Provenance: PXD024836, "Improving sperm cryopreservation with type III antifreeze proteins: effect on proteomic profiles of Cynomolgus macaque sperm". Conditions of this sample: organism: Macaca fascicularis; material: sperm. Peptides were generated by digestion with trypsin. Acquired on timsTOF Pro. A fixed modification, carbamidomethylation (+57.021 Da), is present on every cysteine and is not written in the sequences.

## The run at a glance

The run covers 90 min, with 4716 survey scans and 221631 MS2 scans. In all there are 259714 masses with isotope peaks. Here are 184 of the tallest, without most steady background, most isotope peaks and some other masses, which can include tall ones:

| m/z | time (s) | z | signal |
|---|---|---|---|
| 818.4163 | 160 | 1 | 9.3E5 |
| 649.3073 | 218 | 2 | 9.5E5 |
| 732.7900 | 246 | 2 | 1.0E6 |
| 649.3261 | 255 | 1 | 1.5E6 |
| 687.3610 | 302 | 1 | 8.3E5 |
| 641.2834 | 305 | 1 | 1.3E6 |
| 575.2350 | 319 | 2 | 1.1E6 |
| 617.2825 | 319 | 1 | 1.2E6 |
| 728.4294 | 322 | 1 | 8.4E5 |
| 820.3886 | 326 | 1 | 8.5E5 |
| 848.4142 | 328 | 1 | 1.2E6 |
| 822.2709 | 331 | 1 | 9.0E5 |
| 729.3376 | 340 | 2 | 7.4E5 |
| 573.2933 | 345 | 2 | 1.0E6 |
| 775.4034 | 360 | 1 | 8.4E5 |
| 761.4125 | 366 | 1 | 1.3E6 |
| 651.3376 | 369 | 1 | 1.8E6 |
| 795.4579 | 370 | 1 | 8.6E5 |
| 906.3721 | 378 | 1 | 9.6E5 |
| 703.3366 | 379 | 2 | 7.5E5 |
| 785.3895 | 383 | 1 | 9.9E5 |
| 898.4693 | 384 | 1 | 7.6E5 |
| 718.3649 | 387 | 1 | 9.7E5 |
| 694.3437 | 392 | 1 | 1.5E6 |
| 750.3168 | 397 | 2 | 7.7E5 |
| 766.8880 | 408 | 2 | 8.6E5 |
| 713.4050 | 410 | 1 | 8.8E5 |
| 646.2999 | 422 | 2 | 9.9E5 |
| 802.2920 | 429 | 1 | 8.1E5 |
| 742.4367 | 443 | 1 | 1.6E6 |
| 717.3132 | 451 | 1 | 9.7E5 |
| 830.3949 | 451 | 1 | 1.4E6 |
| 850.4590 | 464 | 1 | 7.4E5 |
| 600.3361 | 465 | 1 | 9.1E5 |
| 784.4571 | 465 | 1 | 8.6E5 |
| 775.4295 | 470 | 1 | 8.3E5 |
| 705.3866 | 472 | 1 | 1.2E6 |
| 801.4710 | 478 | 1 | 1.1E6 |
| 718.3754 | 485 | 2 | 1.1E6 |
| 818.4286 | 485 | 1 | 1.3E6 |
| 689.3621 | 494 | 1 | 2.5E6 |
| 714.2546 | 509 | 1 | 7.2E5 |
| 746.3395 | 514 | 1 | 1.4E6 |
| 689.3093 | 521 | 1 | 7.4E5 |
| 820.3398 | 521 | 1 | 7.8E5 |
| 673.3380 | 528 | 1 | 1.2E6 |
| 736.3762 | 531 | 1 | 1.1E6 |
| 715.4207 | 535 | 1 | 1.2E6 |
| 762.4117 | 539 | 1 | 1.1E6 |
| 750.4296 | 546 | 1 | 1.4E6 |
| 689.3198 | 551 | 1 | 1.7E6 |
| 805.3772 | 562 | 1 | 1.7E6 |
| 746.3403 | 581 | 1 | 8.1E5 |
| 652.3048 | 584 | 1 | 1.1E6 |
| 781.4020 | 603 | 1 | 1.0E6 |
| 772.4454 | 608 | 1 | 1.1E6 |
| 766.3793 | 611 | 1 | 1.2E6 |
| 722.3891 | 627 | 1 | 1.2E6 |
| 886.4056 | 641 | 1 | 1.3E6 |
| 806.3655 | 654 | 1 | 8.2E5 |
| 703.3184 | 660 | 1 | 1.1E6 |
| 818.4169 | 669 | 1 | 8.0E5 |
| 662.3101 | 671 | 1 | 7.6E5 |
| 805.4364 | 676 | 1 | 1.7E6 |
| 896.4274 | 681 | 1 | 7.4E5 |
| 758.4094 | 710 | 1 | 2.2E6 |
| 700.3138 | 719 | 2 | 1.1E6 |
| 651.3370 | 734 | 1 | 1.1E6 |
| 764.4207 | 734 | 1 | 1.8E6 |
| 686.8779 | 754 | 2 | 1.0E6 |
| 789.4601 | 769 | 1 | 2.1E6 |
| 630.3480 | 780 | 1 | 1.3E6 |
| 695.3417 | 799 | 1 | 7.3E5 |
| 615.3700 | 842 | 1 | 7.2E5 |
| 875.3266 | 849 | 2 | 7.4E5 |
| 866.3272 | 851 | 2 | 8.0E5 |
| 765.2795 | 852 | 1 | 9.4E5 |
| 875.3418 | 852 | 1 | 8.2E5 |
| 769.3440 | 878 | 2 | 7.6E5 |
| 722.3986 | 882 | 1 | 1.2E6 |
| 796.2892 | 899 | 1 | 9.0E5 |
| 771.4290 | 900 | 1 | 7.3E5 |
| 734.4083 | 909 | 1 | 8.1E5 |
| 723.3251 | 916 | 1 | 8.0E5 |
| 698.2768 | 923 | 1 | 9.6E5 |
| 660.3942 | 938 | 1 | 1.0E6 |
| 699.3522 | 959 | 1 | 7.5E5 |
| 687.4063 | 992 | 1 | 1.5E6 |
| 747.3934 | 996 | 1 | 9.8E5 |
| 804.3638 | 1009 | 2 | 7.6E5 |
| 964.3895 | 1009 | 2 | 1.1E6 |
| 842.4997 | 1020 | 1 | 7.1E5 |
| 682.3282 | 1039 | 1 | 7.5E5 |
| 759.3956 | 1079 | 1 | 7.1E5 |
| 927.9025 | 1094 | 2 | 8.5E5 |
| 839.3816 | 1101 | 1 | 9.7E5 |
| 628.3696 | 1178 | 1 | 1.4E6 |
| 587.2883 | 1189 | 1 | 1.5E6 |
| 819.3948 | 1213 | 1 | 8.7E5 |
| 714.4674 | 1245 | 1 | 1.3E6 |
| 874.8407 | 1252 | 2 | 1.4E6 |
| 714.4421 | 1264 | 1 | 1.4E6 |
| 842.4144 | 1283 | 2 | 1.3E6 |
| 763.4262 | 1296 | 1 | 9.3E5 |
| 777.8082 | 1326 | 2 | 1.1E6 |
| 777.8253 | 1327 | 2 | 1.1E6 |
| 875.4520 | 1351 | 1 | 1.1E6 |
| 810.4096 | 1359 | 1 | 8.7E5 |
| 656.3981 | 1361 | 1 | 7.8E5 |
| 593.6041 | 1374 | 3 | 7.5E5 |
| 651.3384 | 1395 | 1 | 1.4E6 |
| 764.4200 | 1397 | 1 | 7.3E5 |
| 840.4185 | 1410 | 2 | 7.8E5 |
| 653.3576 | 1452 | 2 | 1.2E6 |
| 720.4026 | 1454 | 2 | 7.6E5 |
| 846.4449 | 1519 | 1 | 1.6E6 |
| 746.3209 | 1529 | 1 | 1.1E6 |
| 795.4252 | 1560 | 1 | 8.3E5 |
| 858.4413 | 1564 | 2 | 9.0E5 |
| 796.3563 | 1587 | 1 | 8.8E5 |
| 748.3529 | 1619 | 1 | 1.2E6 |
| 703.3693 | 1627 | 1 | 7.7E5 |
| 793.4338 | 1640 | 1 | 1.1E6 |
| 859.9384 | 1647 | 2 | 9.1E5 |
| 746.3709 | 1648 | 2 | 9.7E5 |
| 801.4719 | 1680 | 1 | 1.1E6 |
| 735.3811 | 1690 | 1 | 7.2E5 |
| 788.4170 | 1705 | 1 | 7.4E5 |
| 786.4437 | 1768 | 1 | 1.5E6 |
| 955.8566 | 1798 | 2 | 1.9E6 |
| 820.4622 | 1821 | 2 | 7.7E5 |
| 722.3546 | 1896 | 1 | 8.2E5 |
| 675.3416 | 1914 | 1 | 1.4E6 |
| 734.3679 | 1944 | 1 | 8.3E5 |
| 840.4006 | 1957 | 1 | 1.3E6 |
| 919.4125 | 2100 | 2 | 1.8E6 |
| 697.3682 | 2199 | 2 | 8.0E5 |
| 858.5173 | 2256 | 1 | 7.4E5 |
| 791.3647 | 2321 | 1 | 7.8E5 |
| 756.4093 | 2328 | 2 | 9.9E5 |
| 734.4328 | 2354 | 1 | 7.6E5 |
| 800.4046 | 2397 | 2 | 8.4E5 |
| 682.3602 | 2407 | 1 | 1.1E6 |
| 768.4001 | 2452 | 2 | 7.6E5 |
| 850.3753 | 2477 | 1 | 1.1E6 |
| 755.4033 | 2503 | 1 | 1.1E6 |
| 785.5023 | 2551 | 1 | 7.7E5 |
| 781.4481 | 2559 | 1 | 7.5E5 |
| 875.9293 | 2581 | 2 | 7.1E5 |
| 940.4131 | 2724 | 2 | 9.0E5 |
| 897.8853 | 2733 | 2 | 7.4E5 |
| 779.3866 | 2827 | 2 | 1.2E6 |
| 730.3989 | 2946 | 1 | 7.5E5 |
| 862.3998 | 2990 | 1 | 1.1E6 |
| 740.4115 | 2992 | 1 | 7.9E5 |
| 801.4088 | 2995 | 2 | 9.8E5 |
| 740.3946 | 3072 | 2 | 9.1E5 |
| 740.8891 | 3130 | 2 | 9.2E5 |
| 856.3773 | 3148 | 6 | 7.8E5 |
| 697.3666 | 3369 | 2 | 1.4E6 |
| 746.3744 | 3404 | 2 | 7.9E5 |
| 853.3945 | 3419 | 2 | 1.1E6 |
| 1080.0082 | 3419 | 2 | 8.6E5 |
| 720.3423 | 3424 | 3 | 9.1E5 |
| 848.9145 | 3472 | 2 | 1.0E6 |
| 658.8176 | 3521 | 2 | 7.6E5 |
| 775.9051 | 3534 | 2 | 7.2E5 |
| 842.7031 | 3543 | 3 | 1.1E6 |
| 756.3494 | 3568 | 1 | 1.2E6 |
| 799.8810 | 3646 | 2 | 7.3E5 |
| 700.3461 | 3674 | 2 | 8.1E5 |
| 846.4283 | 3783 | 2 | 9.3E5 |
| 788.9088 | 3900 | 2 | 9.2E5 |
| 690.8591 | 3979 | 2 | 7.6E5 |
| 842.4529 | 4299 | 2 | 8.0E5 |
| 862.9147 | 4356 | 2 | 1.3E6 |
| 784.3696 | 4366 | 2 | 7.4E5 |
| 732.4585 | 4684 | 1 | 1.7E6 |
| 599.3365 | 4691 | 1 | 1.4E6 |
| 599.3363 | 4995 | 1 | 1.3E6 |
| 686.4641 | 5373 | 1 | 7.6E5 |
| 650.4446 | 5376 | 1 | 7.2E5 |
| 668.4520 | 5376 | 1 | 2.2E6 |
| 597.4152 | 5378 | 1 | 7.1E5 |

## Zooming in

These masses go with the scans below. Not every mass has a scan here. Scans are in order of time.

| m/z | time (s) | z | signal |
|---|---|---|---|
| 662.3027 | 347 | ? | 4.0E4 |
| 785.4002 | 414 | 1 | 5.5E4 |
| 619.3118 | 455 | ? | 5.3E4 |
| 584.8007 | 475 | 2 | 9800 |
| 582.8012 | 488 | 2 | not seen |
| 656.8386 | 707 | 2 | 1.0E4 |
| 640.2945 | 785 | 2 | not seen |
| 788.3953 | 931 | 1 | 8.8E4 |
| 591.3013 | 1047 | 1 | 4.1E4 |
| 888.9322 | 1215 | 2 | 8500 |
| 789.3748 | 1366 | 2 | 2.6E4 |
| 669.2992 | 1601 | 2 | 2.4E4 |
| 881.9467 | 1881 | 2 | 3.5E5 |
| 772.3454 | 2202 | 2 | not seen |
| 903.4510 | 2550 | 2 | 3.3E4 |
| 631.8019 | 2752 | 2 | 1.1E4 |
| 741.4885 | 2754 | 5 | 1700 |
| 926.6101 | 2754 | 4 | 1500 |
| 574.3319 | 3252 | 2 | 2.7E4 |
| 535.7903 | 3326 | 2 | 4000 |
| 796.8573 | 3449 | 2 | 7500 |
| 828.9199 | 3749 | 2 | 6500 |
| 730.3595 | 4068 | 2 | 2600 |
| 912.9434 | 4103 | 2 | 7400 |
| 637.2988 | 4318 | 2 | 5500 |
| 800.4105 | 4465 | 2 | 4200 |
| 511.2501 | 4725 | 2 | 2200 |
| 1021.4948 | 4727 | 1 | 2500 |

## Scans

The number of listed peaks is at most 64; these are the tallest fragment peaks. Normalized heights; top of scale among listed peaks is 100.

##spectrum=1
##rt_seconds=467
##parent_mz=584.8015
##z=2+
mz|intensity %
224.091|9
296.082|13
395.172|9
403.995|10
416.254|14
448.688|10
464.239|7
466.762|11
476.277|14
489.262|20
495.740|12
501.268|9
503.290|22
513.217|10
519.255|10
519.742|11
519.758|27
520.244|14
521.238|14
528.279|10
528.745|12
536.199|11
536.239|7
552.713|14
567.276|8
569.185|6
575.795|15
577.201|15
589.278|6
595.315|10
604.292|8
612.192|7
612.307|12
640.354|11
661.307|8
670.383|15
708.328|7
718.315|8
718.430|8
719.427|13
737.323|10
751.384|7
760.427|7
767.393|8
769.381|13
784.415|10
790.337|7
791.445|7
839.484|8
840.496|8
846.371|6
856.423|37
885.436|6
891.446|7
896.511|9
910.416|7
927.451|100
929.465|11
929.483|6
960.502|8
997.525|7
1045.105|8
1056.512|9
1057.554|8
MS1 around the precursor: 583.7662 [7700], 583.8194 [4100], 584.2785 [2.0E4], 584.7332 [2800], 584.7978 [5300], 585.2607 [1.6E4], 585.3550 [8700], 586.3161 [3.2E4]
Possible peptides:
- IQASEHSLQR | firm
Annotation: y3 = 416.254 | y8(2+) = 464.239 | y4 = 503.290 | y9-H2O(2+) = 519.255 | y9-NH3(2+) = 519.758 | prec-H2O(2+) = 575.795 | y5 = 640.354 | y6-H2O = 751.384 | y6 = 769.381 | y7 = 856.423 | y8-NH3 = 910.416 | y8 = 927.451

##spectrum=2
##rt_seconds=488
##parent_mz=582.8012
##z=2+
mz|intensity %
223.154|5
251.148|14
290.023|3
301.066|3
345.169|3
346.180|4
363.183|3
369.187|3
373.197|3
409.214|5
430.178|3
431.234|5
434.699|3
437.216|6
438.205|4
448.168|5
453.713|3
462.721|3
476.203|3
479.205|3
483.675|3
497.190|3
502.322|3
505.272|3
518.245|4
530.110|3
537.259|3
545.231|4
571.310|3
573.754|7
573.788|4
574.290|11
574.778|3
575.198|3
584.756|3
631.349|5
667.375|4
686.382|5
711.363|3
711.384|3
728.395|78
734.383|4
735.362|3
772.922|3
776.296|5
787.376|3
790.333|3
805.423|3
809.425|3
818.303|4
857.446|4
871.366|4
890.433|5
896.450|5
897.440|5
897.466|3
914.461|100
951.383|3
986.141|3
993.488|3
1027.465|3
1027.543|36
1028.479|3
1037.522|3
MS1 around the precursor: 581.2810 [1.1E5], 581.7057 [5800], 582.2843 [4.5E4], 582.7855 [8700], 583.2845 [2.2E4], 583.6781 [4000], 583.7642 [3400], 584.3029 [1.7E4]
Possible peptides:
- HLGEPSLAGQR | firm
Annotation: a2 = 223.154 | b2 = 251.148 | a4 = 409.214 | y4 = 431.234 | b4 = 437.216 | y10-H2O(2+) = 505.272 | prec-NH3(2+) = 574.290 | y6 = 631.349 | y7-NH3 = 711.384 | y7 = 728.395 | b7 = 734.383 | b8 = 805.423 | y8 = 857.446 | y9-H2O = 896.450 | y9-NH3 = 897.440 | y9 = 914.461 | y10 = 1027.543

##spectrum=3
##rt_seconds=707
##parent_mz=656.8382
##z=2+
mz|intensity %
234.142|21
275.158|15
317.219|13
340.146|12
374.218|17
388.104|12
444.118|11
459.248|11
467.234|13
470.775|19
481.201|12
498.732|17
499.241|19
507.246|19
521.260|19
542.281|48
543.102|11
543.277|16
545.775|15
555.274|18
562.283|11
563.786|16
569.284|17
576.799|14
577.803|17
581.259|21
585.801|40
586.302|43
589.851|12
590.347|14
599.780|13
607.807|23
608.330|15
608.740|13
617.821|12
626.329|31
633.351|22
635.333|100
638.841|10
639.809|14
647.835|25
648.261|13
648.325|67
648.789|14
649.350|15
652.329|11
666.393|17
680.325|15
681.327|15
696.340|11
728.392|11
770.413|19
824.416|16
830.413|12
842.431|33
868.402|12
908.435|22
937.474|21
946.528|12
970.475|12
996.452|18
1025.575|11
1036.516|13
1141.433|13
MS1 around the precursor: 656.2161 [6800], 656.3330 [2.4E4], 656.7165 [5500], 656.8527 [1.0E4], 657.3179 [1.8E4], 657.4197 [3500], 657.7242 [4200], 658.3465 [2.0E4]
Possible peptides:
- VSLQDHLDKSK(+43.01) | tentative
- VSLQDHLDK(+43.01)SK | speculative
Too few site-determining ions to place the modification firmly.
Annotation, taking the likeliest candidate: internal-DHLD = 481.201 | y8-NH3(2+) = 498.732 | y8(2+) = 507.246 | b5 = 543.277 | y9-NH3(2+) = 555.274 | b10(2+) = 562.283 | y9(2+) = 563.786 | y5 = 633.351 | prec-H2O(2+) = 647.835 | prec-NH3(2+) = 648.325 | a6 = 652.329 | b6 = 680.325 | y6 = 770.413 | y7-NH3 = 868.402 | b8 = 908.435 | y8-NH3 = 996.452 | b9 = 1036.516

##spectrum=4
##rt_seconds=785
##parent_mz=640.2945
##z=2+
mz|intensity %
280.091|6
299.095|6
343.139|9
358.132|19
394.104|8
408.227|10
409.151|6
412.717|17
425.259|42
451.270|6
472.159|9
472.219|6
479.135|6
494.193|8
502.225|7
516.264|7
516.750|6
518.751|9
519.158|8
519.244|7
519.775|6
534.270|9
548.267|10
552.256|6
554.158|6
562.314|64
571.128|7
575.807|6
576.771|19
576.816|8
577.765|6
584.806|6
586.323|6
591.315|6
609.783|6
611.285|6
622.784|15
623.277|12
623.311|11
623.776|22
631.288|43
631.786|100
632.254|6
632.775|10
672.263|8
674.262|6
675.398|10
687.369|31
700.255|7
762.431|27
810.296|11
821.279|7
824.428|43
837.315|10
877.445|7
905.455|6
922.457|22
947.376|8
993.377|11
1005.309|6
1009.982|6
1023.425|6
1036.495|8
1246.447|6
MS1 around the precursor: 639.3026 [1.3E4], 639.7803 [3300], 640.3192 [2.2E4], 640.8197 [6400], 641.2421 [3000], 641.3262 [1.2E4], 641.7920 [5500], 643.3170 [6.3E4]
Possible peptides:
- QDNCSLHHLR | firm
Annotation: b3 = 358.132 | y3-NH3 = 408.227 | y3 = 425.259 | y8(2+) = 518.751 | y4 = 562.314 | prec-H2O(2+) = 631.288 | prec-NH3(2+) = 631.786 | y5 = 675.398 | b6-H2O = 700.255 | y6 = 762.431 | b7-H2O = 837.315 | y7 = 922.457 | y8 = 1036.495

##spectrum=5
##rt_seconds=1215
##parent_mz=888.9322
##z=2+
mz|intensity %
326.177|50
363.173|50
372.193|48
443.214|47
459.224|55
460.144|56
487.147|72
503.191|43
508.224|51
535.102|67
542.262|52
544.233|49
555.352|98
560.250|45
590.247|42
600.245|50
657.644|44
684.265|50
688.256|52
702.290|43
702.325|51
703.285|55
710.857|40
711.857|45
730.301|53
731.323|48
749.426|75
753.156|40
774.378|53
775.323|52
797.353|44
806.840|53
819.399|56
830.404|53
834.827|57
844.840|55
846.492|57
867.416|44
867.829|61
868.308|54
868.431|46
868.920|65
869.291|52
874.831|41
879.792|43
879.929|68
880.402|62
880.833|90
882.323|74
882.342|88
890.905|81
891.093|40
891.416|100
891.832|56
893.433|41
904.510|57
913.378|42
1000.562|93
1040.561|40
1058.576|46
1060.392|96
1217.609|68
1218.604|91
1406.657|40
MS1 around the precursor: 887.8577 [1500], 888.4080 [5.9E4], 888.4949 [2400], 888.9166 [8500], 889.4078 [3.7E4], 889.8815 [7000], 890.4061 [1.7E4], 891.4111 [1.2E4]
Possible peptides:
- TQQTTCGPGPGHLVPAR | tentative
Annotation: y3-NH3 = 326.177 | b4 = 459.224 | b5-H2O = 542.262 | y5 = 555.352 | b6-H2O = 702.290 | b6-NH3 = 703.285 | y7 = 749.426 | y15(2+) = 774.378 | y8 = 846.492 | prec-H2O(2+) = 879.929 | b9-H2O = 913.378 | y10 = 1000.562 | y11-NH3 = 1040.561 | y12 = 1217.609 | y12 13C = 1218.604

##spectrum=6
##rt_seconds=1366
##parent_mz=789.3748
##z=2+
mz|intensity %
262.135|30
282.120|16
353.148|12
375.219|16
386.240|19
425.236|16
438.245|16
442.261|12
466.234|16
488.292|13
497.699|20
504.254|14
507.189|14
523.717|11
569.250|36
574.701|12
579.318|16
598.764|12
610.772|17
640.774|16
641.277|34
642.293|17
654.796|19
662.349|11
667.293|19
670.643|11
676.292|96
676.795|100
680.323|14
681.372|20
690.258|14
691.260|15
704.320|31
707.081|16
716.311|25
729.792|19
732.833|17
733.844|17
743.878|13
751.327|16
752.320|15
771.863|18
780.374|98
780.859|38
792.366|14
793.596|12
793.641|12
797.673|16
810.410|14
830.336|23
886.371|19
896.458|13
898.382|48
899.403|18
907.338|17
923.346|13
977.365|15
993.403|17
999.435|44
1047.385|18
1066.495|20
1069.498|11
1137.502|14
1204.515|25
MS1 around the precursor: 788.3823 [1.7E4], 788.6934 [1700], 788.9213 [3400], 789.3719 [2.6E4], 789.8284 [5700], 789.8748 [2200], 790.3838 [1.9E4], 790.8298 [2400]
Possible peptides:
- LLASGHTFSCELDK | firm
Annotation: y2 = 262.135 | y3 = 375.219 | b5 = 442.261 | y4 = 504.254 | b6 = 579.318 | y11(2+) = 640.774 | b7-H2O = 662.349 | y12-H2O(2+) = 667.293 | y12(2+) = 676.292 | y12(2+) 13C = 676.795 | y13(2+) = 732.833 | y6 = 751.327 | prec-H2O(2+) = 780.374 | prec-NH3(2+) = 780.859 | b9-H2O = 896.458 | y7 = 898.382 | y8 = 999.435

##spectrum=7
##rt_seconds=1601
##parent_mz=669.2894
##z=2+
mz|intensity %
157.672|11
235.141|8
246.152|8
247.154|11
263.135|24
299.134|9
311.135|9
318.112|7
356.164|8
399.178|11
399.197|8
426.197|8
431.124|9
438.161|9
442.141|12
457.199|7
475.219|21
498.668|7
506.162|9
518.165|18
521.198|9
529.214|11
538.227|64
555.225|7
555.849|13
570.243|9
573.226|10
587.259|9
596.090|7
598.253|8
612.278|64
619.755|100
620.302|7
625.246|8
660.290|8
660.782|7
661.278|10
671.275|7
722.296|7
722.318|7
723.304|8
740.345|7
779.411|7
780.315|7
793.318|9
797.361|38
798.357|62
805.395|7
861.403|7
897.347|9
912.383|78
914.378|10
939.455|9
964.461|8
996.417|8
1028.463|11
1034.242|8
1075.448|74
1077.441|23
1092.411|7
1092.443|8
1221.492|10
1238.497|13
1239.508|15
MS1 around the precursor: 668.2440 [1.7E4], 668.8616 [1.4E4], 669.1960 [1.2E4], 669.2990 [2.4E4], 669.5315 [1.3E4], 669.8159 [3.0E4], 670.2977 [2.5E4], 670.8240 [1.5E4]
Possible peptides:
- VYYDGQHNDAR | firm
Annotation: a2 = 235.141 | y2 = 246.152 | b2 = 263.135 | y7(2+) = 399.178 | b3 = 426.197 | y4 = 475.219 | y9-H2O(2+) = 529.214 | y9(2+) = 538.227 | b10-H2O(2+) = 573.226 | b5 = 598.253 | y5 = 612.278 | y10(2+) = 619.755 | prec-H2O(2+) = 660.290 | prec-NH3(2+) = 660.782 | prec-NH3(2+) 13C = 661.278 | y6-H2O = 722.318 | y6-NH3 = 723.304 | y6 = 740.345 | y7-NH3 = 780.315 | y7 = 797.361 | y8 = 912.383 | y9 = 1075.448 | b9 = 1092.443 | y10-NH3 = 1221.492 | y10 = 1238.497 | y10 13C = 1239.508

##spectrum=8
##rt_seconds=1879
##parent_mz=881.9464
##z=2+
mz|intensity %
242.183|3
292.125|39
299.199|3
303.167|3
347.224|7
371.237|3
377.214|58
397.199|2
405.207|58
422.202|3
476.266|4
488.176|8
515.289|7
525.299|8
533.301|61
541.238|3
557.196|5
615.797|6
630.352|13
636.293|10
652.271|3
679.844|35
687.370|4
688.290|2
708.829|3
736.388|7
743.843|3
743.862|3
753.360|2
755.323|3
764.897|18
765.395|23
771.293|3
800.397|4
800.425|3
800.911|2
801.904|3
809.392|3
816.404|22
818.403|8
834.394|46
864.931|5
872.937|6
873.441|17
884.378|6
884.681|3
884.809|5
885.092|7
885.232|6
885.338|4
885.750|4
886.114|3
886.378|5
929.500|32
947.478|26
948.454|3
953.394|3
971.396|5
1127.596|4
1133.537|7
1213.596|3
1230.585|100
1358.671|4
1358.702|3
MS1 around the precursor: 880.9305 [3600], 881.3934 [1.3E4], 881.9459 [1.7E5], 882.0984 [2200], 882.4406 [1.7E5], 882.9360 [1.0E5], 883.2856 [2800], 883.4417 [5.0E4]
Possible peptides:
- YAGLKPGELPTCESLK | firm
Annotation: y2-H2O = 242.183 | b3 = 292.125 | y3 = 347.224 | a4 = 377.214 | b4 = 405.207 | y4 = 476.266 | internal-PTCE = 488.176 | b5-H2O = 515.289 | b5 = 533.301 | y11(2+) = 615.797 | b6 = 630.352 | y5 = 636.293 | y12(2+) = 679.844 | b7 = 687.370 | internal-PTCESL = 688.290 | b13(2+) = 708.829 | y13(2+) = 736.388 | b14-NH3(2+) = 743.843 | y14(2+) = 764.897 | y14(2+) 13C = 765.395 | y7 = 834.394 | prec-H2O(2+) = 872.937 | prec-NH3(2+) = 873.441 | b9 = 929.500 | y8 = 947.478 | b11 = 1127.596 | y10 = 1133.537 | y11 = 1230.585 | y12 = 1358.671

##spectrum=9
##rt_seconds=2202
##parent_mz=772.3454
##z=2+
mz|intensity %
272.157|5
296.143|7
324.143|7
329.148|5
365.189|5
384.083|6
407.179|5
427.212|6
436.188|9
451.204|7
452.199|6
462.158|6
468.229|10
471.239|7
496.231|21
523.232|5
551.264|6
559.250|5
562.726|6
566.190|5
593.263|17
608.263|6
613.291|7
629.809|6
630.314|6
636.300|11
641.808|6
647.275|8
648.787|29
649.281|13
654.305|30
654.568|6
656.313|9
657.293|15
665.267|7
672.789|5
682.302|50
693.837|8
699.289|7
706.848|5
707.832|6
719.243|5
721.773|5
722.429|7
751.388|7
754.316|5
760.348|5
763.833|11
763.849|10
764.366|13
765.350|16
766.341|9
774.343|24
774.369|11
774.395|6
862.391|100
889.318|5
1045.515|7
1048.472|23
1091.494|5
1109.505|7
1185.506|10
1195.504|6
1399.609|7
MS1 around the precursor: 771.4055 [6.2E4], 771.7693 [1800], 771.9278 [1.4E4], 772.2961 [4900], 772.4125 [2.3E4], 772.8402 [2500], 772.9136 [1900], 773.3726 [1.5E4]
Possible peptides:
- MVQHWPETVCEK | firm
Annotation: internal-HW = 324.143 | internal-VQH = 365.189 | y3 = 436.188 | internal-QHW = 452.199 | b4 = 496.231 | y9(2+) = 593.263 | y5 = 636.300 | y10-NH3(2+) = 648.787 | y10(2+) = 657.293 | b5 = 682.302 | b11(2+) = 699.289 | y11(2+) = 706.848 | prec-NH3(2+) = 763.849 | y6 = 765.350 | y7 = 862.391 | y8 = 1048.472 | b9-NH3 = 1091.494

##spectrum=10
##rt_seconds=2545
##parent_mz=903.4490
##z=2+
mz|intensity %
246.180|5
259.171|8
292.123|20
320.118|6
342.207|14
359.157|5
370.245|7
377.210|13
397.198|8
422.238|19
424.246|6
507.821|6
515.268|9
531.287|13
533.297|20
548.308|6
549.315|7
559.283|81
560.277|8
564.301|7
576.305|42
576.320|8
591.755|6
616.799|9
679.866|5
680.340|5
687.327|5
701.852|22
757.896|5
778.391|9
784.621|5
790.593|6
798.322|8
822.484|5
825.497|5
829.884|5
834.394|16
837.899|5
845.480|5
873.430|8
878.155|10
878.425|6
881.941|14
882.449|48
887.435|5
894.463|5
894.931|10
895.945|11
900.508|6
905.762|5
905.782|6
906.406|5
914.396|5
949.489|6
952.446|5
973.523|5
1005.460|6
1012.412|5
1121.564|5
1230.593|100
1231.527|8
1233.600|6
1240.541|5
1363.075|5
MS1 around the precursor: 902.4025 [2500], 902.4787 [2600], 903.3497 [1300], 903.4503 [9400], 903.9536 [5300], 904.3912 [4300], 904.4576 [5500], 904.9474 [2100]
Possible peptides:
- YAGLK(+43.01)PGELPTCESLK | speculative
Annotation: b5-NH3 = 559.283 | b5 = 576.320 | y13(2+) = 757.896 | y7 = 834.394 | prec-H2O(2+) = 894.463 | prec-NH3(2+) = 894.931 | y11 = 1230.593

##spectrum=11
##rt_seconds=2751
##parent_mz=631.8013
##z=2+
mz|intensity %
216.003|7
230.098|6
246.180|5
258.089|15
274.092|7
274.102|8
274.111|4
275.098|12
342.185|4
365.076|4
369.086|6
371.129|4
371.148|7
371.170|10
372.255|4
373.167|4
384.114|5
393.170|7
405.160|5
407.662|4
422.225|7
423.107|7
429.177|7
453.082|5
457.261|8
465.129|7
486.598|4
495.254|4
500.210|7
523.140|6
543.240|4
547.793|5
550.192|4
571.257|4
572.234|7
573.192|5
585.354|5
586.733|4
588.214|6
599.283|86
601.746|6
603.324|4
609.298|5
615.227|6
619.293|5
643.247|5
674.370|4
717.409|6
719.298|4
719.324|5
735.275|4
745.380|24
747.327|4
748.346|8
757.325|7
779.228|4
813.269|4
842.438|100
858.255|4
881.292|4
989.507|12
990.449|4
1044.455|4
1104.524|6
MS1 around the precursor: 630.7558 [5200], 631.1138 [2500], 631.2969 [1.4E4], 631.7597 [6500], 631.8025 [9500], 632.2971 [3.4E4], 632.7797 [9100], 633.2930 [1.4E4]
Possible peptides:
- SADFPCLLDPK | firm
Annotation: b3 = 274.102 | internal-PCL = 371.170 | y8(2+) = 495.254 | b5-H2O = 500.210 | y5 = 585.354 | internal-PCLLD = 599.283 | y6 = 745.380 | y7 = 842.438 | y8 = 989.507 | y9 = 1104.524

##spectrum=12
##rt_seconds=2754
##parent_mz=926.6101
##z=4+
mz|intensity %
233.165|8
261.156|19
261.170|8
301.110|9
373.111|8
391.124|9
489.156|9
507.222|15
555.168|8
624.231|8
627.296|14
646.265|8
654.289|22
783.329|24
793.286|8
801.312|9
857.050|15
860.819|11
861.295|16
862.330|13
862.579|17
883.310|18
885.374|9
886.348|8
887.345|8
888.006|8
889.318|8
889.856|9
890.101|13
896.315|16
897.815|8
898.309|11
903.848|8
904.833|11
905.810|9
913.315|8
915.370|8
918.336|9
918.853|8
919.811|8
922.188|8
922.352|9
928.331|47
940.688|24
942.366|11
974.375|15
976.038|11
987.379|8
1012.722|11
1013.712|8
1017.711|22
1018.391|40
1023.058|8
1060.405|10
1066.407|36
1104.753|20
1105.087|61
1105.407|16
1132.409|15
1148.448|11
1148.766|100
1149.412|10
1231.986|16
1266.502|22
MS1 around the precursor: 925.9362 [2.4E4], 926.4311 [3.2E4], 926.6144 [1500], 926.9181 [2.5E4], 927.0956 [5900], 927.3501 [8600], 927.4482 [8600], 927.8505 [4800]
Possible peptides:
- FLMDFETCEASIECSGHGICNNFNHCHCEK | good
Annotation: a2 = 233.165 | b2 = 261.156 | internal-ETC-H2O = 373.111 | internal-ETC = 391.124 | b4 = 507.222 | b5 = 654.289 | b6 = 783.329 | y22(3+) = 887.345 | prec-NH3(4+) = 922.352 | y23(3+) = 940.688 | y15(2+) = 942.366 | y24(3+) = 974.375 | y26(3+) = 1066.407 | y27(3+) = 1104.753 | y27(3+) 13C = 1105.087

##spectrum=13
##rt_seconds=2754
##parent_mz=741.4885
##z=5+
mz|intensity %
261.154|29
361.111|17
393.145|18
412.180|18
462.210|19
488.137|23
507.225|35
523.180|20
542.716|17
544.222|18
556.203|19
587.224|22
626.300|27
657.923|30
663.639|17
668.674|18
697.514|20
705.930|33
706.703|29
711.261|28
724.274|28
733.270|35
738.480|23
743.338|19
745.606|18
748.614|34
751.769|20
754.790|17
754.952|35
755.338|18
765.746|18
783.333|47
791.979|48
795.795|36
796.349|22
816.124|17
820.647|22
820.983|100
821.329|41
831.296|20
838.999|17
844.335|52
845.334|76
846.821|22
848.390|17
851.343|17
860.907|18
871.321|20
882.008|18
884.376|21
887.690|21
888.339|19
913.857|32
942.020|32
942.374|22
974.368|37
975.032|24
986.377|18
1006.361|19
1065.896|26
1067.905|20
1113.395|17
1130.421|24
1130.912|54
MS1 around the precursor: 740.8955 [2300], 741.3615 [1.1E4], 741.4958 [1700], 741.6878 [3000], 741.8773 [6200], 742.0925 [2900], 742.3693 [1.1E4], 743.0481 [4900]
Same neutral mass as scan 12, in a different charge state and at about the same time. The peaks in common include scan 12's b2, b4, b6, y15(2+) and y24(3+).
Possible peptides:
- FLMDFETCEASIECSGHGICNNFNHCHCEK | good
Annotation: b2 = 261.154 | b4 = 507.225 | internal-MDFE = 523.180 | y5 = 733.270 | y11-NH3(2+) = 751.769 | a6 = 755.338 | b6 = 783.333 | y20(3+) = 820.647 | y21(3+) = 844.335 | y13(2+) = 845.334 | b7 = 884.376 | y14(2+) = 913.857 | y15(2+) = 942.374 | y24(3+) = 974.368 | y17(2+) = 1065.896 | y18(2+) = 1130.421

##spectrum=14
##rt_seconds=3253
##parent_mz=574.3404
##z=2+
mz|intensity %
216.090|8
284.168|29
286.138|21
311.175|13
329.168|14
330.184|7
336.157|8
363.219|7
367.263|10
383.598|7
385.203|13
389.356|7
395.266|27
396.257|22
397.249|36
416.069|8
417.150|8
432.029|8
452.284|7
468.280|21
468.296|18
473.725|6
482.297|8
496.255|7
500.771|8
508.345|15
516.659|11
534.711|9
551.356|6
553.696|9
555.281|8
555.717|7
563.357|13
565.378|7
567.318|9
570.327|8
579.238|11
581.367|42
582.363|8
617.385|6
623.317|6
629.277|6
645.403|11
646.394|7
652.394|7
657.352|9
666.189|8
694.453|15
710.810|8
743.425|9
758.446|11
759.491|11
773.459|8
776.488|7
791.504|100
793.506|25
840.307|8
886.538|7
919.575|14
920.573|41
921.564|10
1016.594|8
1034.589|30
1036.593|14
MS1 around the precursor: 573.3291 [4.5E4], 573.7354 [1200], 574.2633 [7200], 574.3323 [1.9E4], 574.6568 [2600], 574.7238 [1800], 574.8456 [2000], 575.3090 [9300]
Possible peptides:
- LDGAPLIAIHK | firm
Annotation: y2 = 284.168 | b3 = 286.138 | y7(2+) = 396.257 | y3 = 397.249 | y4 = 468.296 | internal-PLIAI = 508.345 | b6 = 567.318 | y5 = 581.367 | internal-PLIAIH = 645.403 | y6 = 694.453 | y7 = 791.504 | y9 = 919.575 | y10-H2O = 1016.594 | y10 = 1034.589

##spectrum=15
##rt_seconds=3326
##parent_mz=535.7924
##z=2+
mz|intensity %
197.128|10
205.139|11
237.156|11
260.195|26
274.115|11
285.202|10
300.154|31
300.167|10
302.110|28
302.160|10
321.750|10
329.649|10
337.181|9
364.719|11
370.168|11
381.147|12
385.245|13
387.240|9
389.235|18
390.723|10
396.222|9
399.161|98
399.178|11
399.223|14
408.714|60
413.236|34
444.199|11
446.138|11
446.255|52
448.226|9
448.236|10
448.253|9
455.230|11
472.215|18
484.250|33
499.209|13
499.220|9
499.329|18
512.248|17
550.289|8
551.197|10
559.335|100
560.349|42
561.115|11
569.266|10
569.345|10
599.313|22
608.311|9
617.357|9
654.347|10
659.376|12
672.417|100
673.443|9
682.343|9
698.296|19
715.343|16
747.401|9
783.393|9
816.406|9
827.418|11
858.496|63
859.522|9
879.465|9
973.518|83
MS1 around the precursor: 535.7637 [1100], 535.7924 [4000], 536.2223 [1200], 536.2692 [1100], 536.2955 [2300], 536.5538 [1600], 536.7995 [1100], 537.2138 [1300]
Possible peptides:
- PDWILGEIK | firm
Annotation: y2 = 260.195 | internal-DW-CO = 274.115 | internal-LGE = 300.154 | internal-WI = 300.167 | internal-DW = 302.110 | b3-H2O = 381.147 | y3 = 389.235 | b3 = 399.161 | internal-ILGE = 413.236 | y4 = 446.255 | a4 = 484.250 | b4 = 512.248 | y5 = 559.335 | a6 = 654.347 | y6 = 672.417 | b6 = 682.343 | y7 = 858.496 | y8 = 973.518

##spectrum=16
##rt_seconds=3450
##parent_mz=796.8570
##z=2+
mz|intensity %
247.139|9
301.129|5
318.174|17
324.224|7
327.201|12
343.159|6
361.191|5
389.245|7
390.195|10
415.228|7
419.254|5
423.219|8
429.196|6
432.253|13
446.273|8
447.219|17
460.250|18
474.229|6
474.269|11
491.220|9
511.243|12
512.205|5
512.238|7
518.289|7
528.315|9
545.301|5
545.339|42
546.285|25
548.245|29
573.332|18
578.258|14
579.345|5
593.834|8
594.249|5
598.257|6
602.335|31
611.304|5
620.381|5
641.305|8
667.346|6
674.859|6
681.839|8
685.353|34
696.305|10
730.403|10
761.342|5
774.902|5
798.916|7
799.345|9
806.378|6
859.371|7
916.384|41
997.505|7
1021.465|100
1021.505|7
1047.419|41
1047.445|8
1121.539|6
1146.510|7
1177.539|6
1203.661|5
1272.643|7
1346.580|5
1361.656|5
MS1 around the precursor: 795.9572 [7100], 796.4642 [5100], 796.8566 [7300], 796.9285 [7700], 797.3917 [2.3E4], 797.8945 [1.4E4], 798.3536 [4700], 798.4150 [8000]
Possible peptides:
- FVEAVMGYCDVFR | firm
Annotation: b2 = 247.139 | b4 = 447.219 | a5 = 518.289 | b5 = 546.285 | y5 = 696.305 | y6 = 859.371 | y7 = 916.384 | y8 = 1047.445 | y9 = 1146.510 | y11 = 1346.580
Probable second peptide in the scan: GVLFGVPGAFTPGCSK/2 at m/z 797.40, with b5 = 474.269 | y5 = 548.245 | b6 = 573.332 | y10 = 1021.465

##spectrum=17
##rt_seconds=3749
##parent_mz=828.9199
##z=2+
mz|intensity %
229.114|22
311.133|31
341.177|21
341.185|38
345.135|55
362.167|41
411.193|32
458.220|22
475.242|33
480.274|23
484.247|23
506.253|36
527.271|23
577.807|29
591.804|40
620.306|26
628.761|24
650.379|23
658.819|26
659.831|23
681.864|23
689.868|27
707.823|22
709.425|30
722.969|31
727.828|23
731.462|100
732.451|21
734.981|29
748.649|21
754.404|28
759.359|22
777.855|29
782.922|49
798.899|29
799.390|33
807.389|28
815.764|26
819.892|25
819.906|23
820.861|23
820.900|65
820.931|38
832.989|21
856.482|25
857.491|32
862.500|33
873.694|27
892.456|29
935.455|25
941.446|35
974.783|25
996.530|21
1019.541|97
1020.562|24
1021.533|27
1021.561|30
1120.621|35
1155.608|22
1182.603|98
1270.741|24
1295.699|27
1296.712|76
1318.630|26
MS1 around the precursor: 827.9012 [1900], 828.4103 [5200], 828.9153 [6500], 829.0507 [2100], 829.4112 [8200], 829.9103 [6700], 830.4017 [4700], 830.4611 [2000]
Possible peptides:
- KLPIEQFYYLTQN | good
Annotation: y3-NH3 = 345.135 | y3 = 362.167 | y4-NH3 = 458.220 | y4 = 475.242 | internal-YLTQ = 506.253 | b9(2+) = 591.804 | y5-H2O = 620.306 | b11-H2O(2+) = 689.868 | b6 = 709.425 | b12-NH3(2+) = 754.404 | prec-H2O(2+) = 819.906 | b7 = 856.482 | b8 = 1019.541 | b9 = 1182.603 | b10 = 1295.699 | y10 = 1318.630

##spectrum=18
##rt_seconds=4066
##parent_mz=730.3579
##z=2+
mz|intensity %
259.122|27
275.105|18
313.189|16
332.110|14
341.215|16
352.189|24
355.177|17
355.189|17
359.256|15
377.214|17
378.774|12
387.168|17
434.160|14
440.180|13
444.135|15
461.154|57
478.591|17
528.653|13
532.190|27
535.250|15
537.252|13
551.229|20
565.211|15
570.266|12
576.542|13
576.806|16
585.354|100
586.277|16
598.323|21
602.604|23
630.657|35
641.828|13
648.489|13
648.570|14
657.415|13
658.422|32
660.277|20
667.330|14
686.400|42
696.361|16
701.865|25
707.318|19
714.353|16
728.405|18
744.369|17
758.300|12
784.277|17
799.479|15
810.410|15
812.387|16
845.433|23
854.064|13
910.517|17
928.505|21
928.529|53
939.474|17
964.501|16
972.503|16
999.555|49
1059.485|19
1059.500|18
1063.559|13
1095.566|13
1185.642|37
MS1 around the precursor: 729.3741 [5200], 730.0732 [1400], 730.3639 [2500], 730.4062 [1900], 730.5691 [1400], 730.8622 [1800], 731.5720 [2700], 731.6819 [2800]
Possible peptides:
- CNWAELTPEVLK | firm
Annotation: y3 = 359.256 | b3-NH3 = 444.135 | b3 = 461.154 | b4 = 532.190 | y5 = 585.354 | y11-NH3(2+) = 641.828 | y6 = 686.400 | y7 = 799.479 | y8-H2O = 910.517 | y8 = 928.529 | y9 = 999.555 | y10 = 1185.642

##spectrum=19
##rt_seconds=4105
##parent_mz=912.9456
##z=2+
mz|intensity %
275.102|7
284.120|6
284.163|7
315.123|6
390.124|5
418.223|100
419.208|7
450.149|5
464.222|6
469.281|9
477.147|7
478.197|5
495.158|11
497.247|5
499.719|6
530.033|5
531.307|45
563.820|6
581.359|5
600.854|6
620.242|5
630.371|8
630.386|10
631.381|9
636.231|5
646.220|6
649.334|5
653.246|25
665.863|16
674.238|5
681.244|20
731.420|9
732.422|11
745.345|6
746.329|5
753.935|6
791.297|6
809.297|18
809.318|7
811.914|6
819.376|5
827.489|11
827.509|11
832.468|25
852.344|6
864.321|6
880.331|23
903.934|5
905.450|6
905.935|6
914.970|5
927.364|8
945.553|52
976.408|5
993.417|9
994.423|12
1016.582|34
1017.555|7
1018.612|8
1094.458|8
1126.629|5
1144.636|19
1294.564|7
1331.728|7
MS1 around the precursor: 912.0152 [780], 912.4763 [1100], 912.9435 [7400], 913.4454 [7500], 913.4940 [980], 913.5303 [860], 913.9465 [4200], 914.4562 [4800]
Possible peptides:
- DSEYWQALTTVIPSSK | firm
Annotation: y4 = 418.223 | b4-H2O = 477.147 | b4 = 495.158 | y5 = 531.307 | y11-H2O(2+) = 563.820 | y6 = 630.386 | a5 = 653.246 | y12(2+) = 665.863 | b5 = 681.244 | y7 = 731.420 | b6-H2O = 791.297 | b6 = 809.297 | y14(2+) = 811.914 | y8 = 832.468 | a7 = 852.344 | b7 = 880.331 | prec-H2O(2+) = 903.934 | y9 = 945.553 | b8-NH3 = 976.408 | b8 = 993.417 | y10 = 1016.582 | b9 = 1094.458 | y11-H2O = 1126.629 | y11 = 1144.636 | b11 = 1294.564

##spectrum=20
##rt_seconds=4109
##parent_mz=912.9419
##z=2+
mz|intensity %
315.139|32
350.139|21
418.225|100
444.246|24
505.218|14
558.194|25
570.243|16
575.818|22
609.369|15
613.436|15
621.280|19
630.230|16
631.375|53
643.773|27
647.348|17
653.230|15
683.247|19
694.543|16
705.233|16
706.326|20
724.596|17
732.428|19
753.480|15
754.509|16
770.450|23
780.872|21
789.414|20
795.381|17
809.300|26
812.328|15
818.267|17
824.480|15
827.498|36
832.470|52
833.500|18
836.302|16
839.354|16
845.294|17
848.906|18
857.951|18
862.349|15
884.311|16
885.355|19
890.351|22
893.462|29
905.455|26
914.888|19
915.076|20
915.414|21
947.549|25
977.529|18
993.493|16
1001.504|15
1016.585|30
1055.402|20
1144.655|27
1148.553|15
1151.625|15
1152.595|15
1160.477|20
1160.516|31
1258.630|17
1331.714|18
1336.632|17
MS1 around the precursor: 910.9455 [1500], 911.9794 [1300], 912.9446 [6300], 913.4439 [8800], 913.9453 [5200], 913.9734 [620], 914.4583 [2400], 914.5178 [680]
Same precursor as scan 19 and at about the same time. Shared peaks include scan 19's b6, y4, y8, y10 and y11.
Possible peptides:
- DSEYWQALTTVIPSSK | good
Annotation: y4 = 418.225 | b6 = 809.300 | y8 = 832.470 | y10 = 1016.585 | y11 = 1144.655

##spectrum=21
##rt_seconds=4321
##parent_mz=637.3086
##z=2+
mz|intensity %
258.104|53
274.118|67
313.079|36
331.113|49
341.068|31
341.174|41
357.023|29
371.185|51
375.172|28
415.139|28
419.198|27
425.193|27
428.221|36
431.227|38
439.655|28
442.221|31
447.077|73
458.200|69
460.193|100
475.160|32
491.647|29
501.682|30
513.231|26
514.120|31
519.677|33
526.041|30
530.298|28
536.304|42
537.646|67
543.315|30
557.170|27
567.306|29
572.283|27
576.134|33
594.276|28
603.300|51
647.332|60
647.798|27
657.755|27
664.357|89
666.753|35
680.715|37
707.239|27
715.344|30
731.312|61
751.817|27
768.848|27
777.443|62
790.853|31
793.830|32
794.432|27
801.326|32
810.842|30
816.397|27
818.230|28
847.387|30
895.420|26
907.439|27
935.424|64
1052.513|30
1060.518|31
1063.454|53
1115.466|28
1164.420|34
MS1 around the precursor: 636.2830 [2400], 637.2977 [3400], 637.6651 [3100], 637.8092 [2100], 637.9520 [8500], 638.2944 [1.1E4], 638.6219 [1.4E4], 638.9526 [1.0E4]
Possible peptides:
- SWWVGDIPVSGA | speculative
Annotation: b2 = 274.118 | b3 = 460.193 | y6 = 543.315 | b6 = 731.312

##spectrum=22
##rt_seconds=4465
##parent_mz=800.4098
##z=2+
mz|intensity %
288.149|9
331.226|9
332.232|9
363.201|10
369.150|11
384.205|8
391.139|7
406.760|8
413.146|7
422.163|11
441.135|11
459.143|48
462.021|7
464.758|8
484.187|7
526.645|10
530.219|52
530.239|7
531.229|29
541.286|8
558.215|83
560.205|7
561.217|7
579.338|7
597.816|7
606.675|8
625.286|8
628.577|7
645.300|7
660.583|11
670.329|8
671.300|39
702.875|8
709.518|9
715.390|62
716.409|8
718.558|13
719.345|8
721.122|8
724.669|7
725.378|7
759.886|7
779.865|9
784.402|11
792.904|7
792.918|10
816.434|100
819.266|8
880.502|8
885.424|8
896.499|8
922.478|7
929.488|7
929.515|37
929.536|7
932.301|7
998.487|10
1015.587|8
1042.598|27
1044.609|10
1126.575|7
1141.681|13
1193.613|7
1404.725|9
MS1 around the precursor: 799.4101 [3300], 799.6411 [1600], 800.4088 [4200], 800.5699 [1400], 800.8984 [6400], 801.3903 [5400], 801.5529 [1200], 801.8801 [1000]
Possible peptides:
- (-17.03)-QMTDVLLTPATDALK | good
Annotation: y3 = 331.226 | b4-H2O = 441.135 | b4 = 459.143 | a5 = 530.219 | b5 = 558.215 | b6 = 671.300 | y7 = 715.390 | y8 = 816.434 | b8 = 885.424 | y9 = 929.536 | y10 = 1042.598 | y11 = 1141.681

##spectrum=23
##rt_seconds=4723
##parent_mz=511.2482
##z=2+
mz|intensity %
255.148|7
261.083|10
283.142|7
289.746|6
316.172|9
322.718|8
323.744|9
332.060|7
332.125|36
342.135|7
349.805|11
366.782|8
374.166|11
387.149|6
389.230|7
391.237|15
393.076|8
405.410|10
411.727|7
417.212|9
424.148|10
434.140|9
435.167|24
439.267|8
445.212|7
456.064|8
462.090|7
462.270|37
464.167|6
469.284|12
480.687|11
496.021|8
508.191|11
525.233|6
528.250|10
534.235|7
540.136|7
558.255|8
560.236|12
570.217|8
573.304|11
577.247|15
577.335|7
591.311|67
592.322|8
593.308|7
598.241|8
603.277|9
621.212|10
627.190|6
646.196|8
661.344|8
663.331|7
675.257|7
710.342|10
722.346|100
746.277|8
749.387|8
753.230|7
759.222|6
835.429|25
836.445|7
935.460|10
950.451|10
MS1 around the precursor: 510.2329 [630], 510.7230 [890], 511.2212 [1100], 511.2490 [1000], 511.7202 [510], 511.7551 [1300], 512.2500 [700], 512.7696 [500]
Possible peptides:
- ADIMEAMLK | firm
Annotation: internal-MEA = 332.125 | y3 = 391.237 | y4 = 462.270 | b5 = 560.236 | y5-H2O = 573.304 | y5 = 591.311 | y6 = 722.346 | y7 = 835.429 | y8 = 950.451

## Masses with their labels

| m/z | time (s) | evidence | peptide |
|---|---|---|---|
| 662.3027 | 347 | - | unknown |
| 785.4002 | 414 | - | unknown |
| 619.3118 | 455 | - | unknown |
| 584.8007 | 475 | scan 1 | IQASEHSLQR |
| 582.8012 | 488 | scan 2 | HLGEPSLAGQR |
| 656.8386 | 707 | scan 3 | VSLQDHLDKSK(+43.01) (site uncertain) |
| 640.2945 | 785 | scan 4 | QDNCSLHHLR |
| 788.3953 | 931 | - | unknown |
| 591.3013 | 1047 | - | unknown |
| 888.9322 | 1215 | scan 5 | TQQTTCGPGPGHLVPAR (uncertain) |
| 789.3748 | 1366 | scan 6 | LLASGHTFSCELDK |
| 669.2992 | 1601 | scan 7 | VYYDGQHNDAR |
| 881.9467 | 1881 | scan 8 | YAGLKPGELPTCESLK |
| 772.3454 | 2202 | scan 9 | MVQHWPETVCEK |
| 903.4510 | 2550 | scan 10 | YAGLK(+43.01)PGELPTCESLK (only a guess) |
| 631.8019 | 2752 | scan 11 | SADFPCLLDPK |
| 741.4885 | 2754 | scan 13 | FLMDFETCEASIECSGHGICNNFNHCHCEK |
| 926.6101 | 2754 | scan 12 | FLMDFETCEASIECSGHGICNNFNHCHCEK |
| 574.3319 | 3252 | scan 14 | LDGAPLIAIHK |
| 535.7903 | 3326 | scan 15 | PDWILGEIK |
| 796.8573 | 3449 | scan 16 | FVEAVMGYCDVFR |
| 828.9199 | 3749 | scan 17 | KLPIEQFYYLTQN |
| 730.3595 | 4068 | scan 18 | CNWAELTPEVLK |
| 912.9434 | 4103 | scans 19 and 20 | DSEYWQALTTVIPSSK |
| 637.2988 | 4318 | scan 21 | SWWVGDIPVSGA (only a guess) |
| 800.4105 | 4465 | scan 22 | (-17.03)-QMTDVLLTPATDALK |
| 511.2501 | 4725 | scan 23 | ADIMEAMLK |
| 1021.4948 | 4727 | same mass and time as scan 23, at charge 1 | ADIMEAMLK |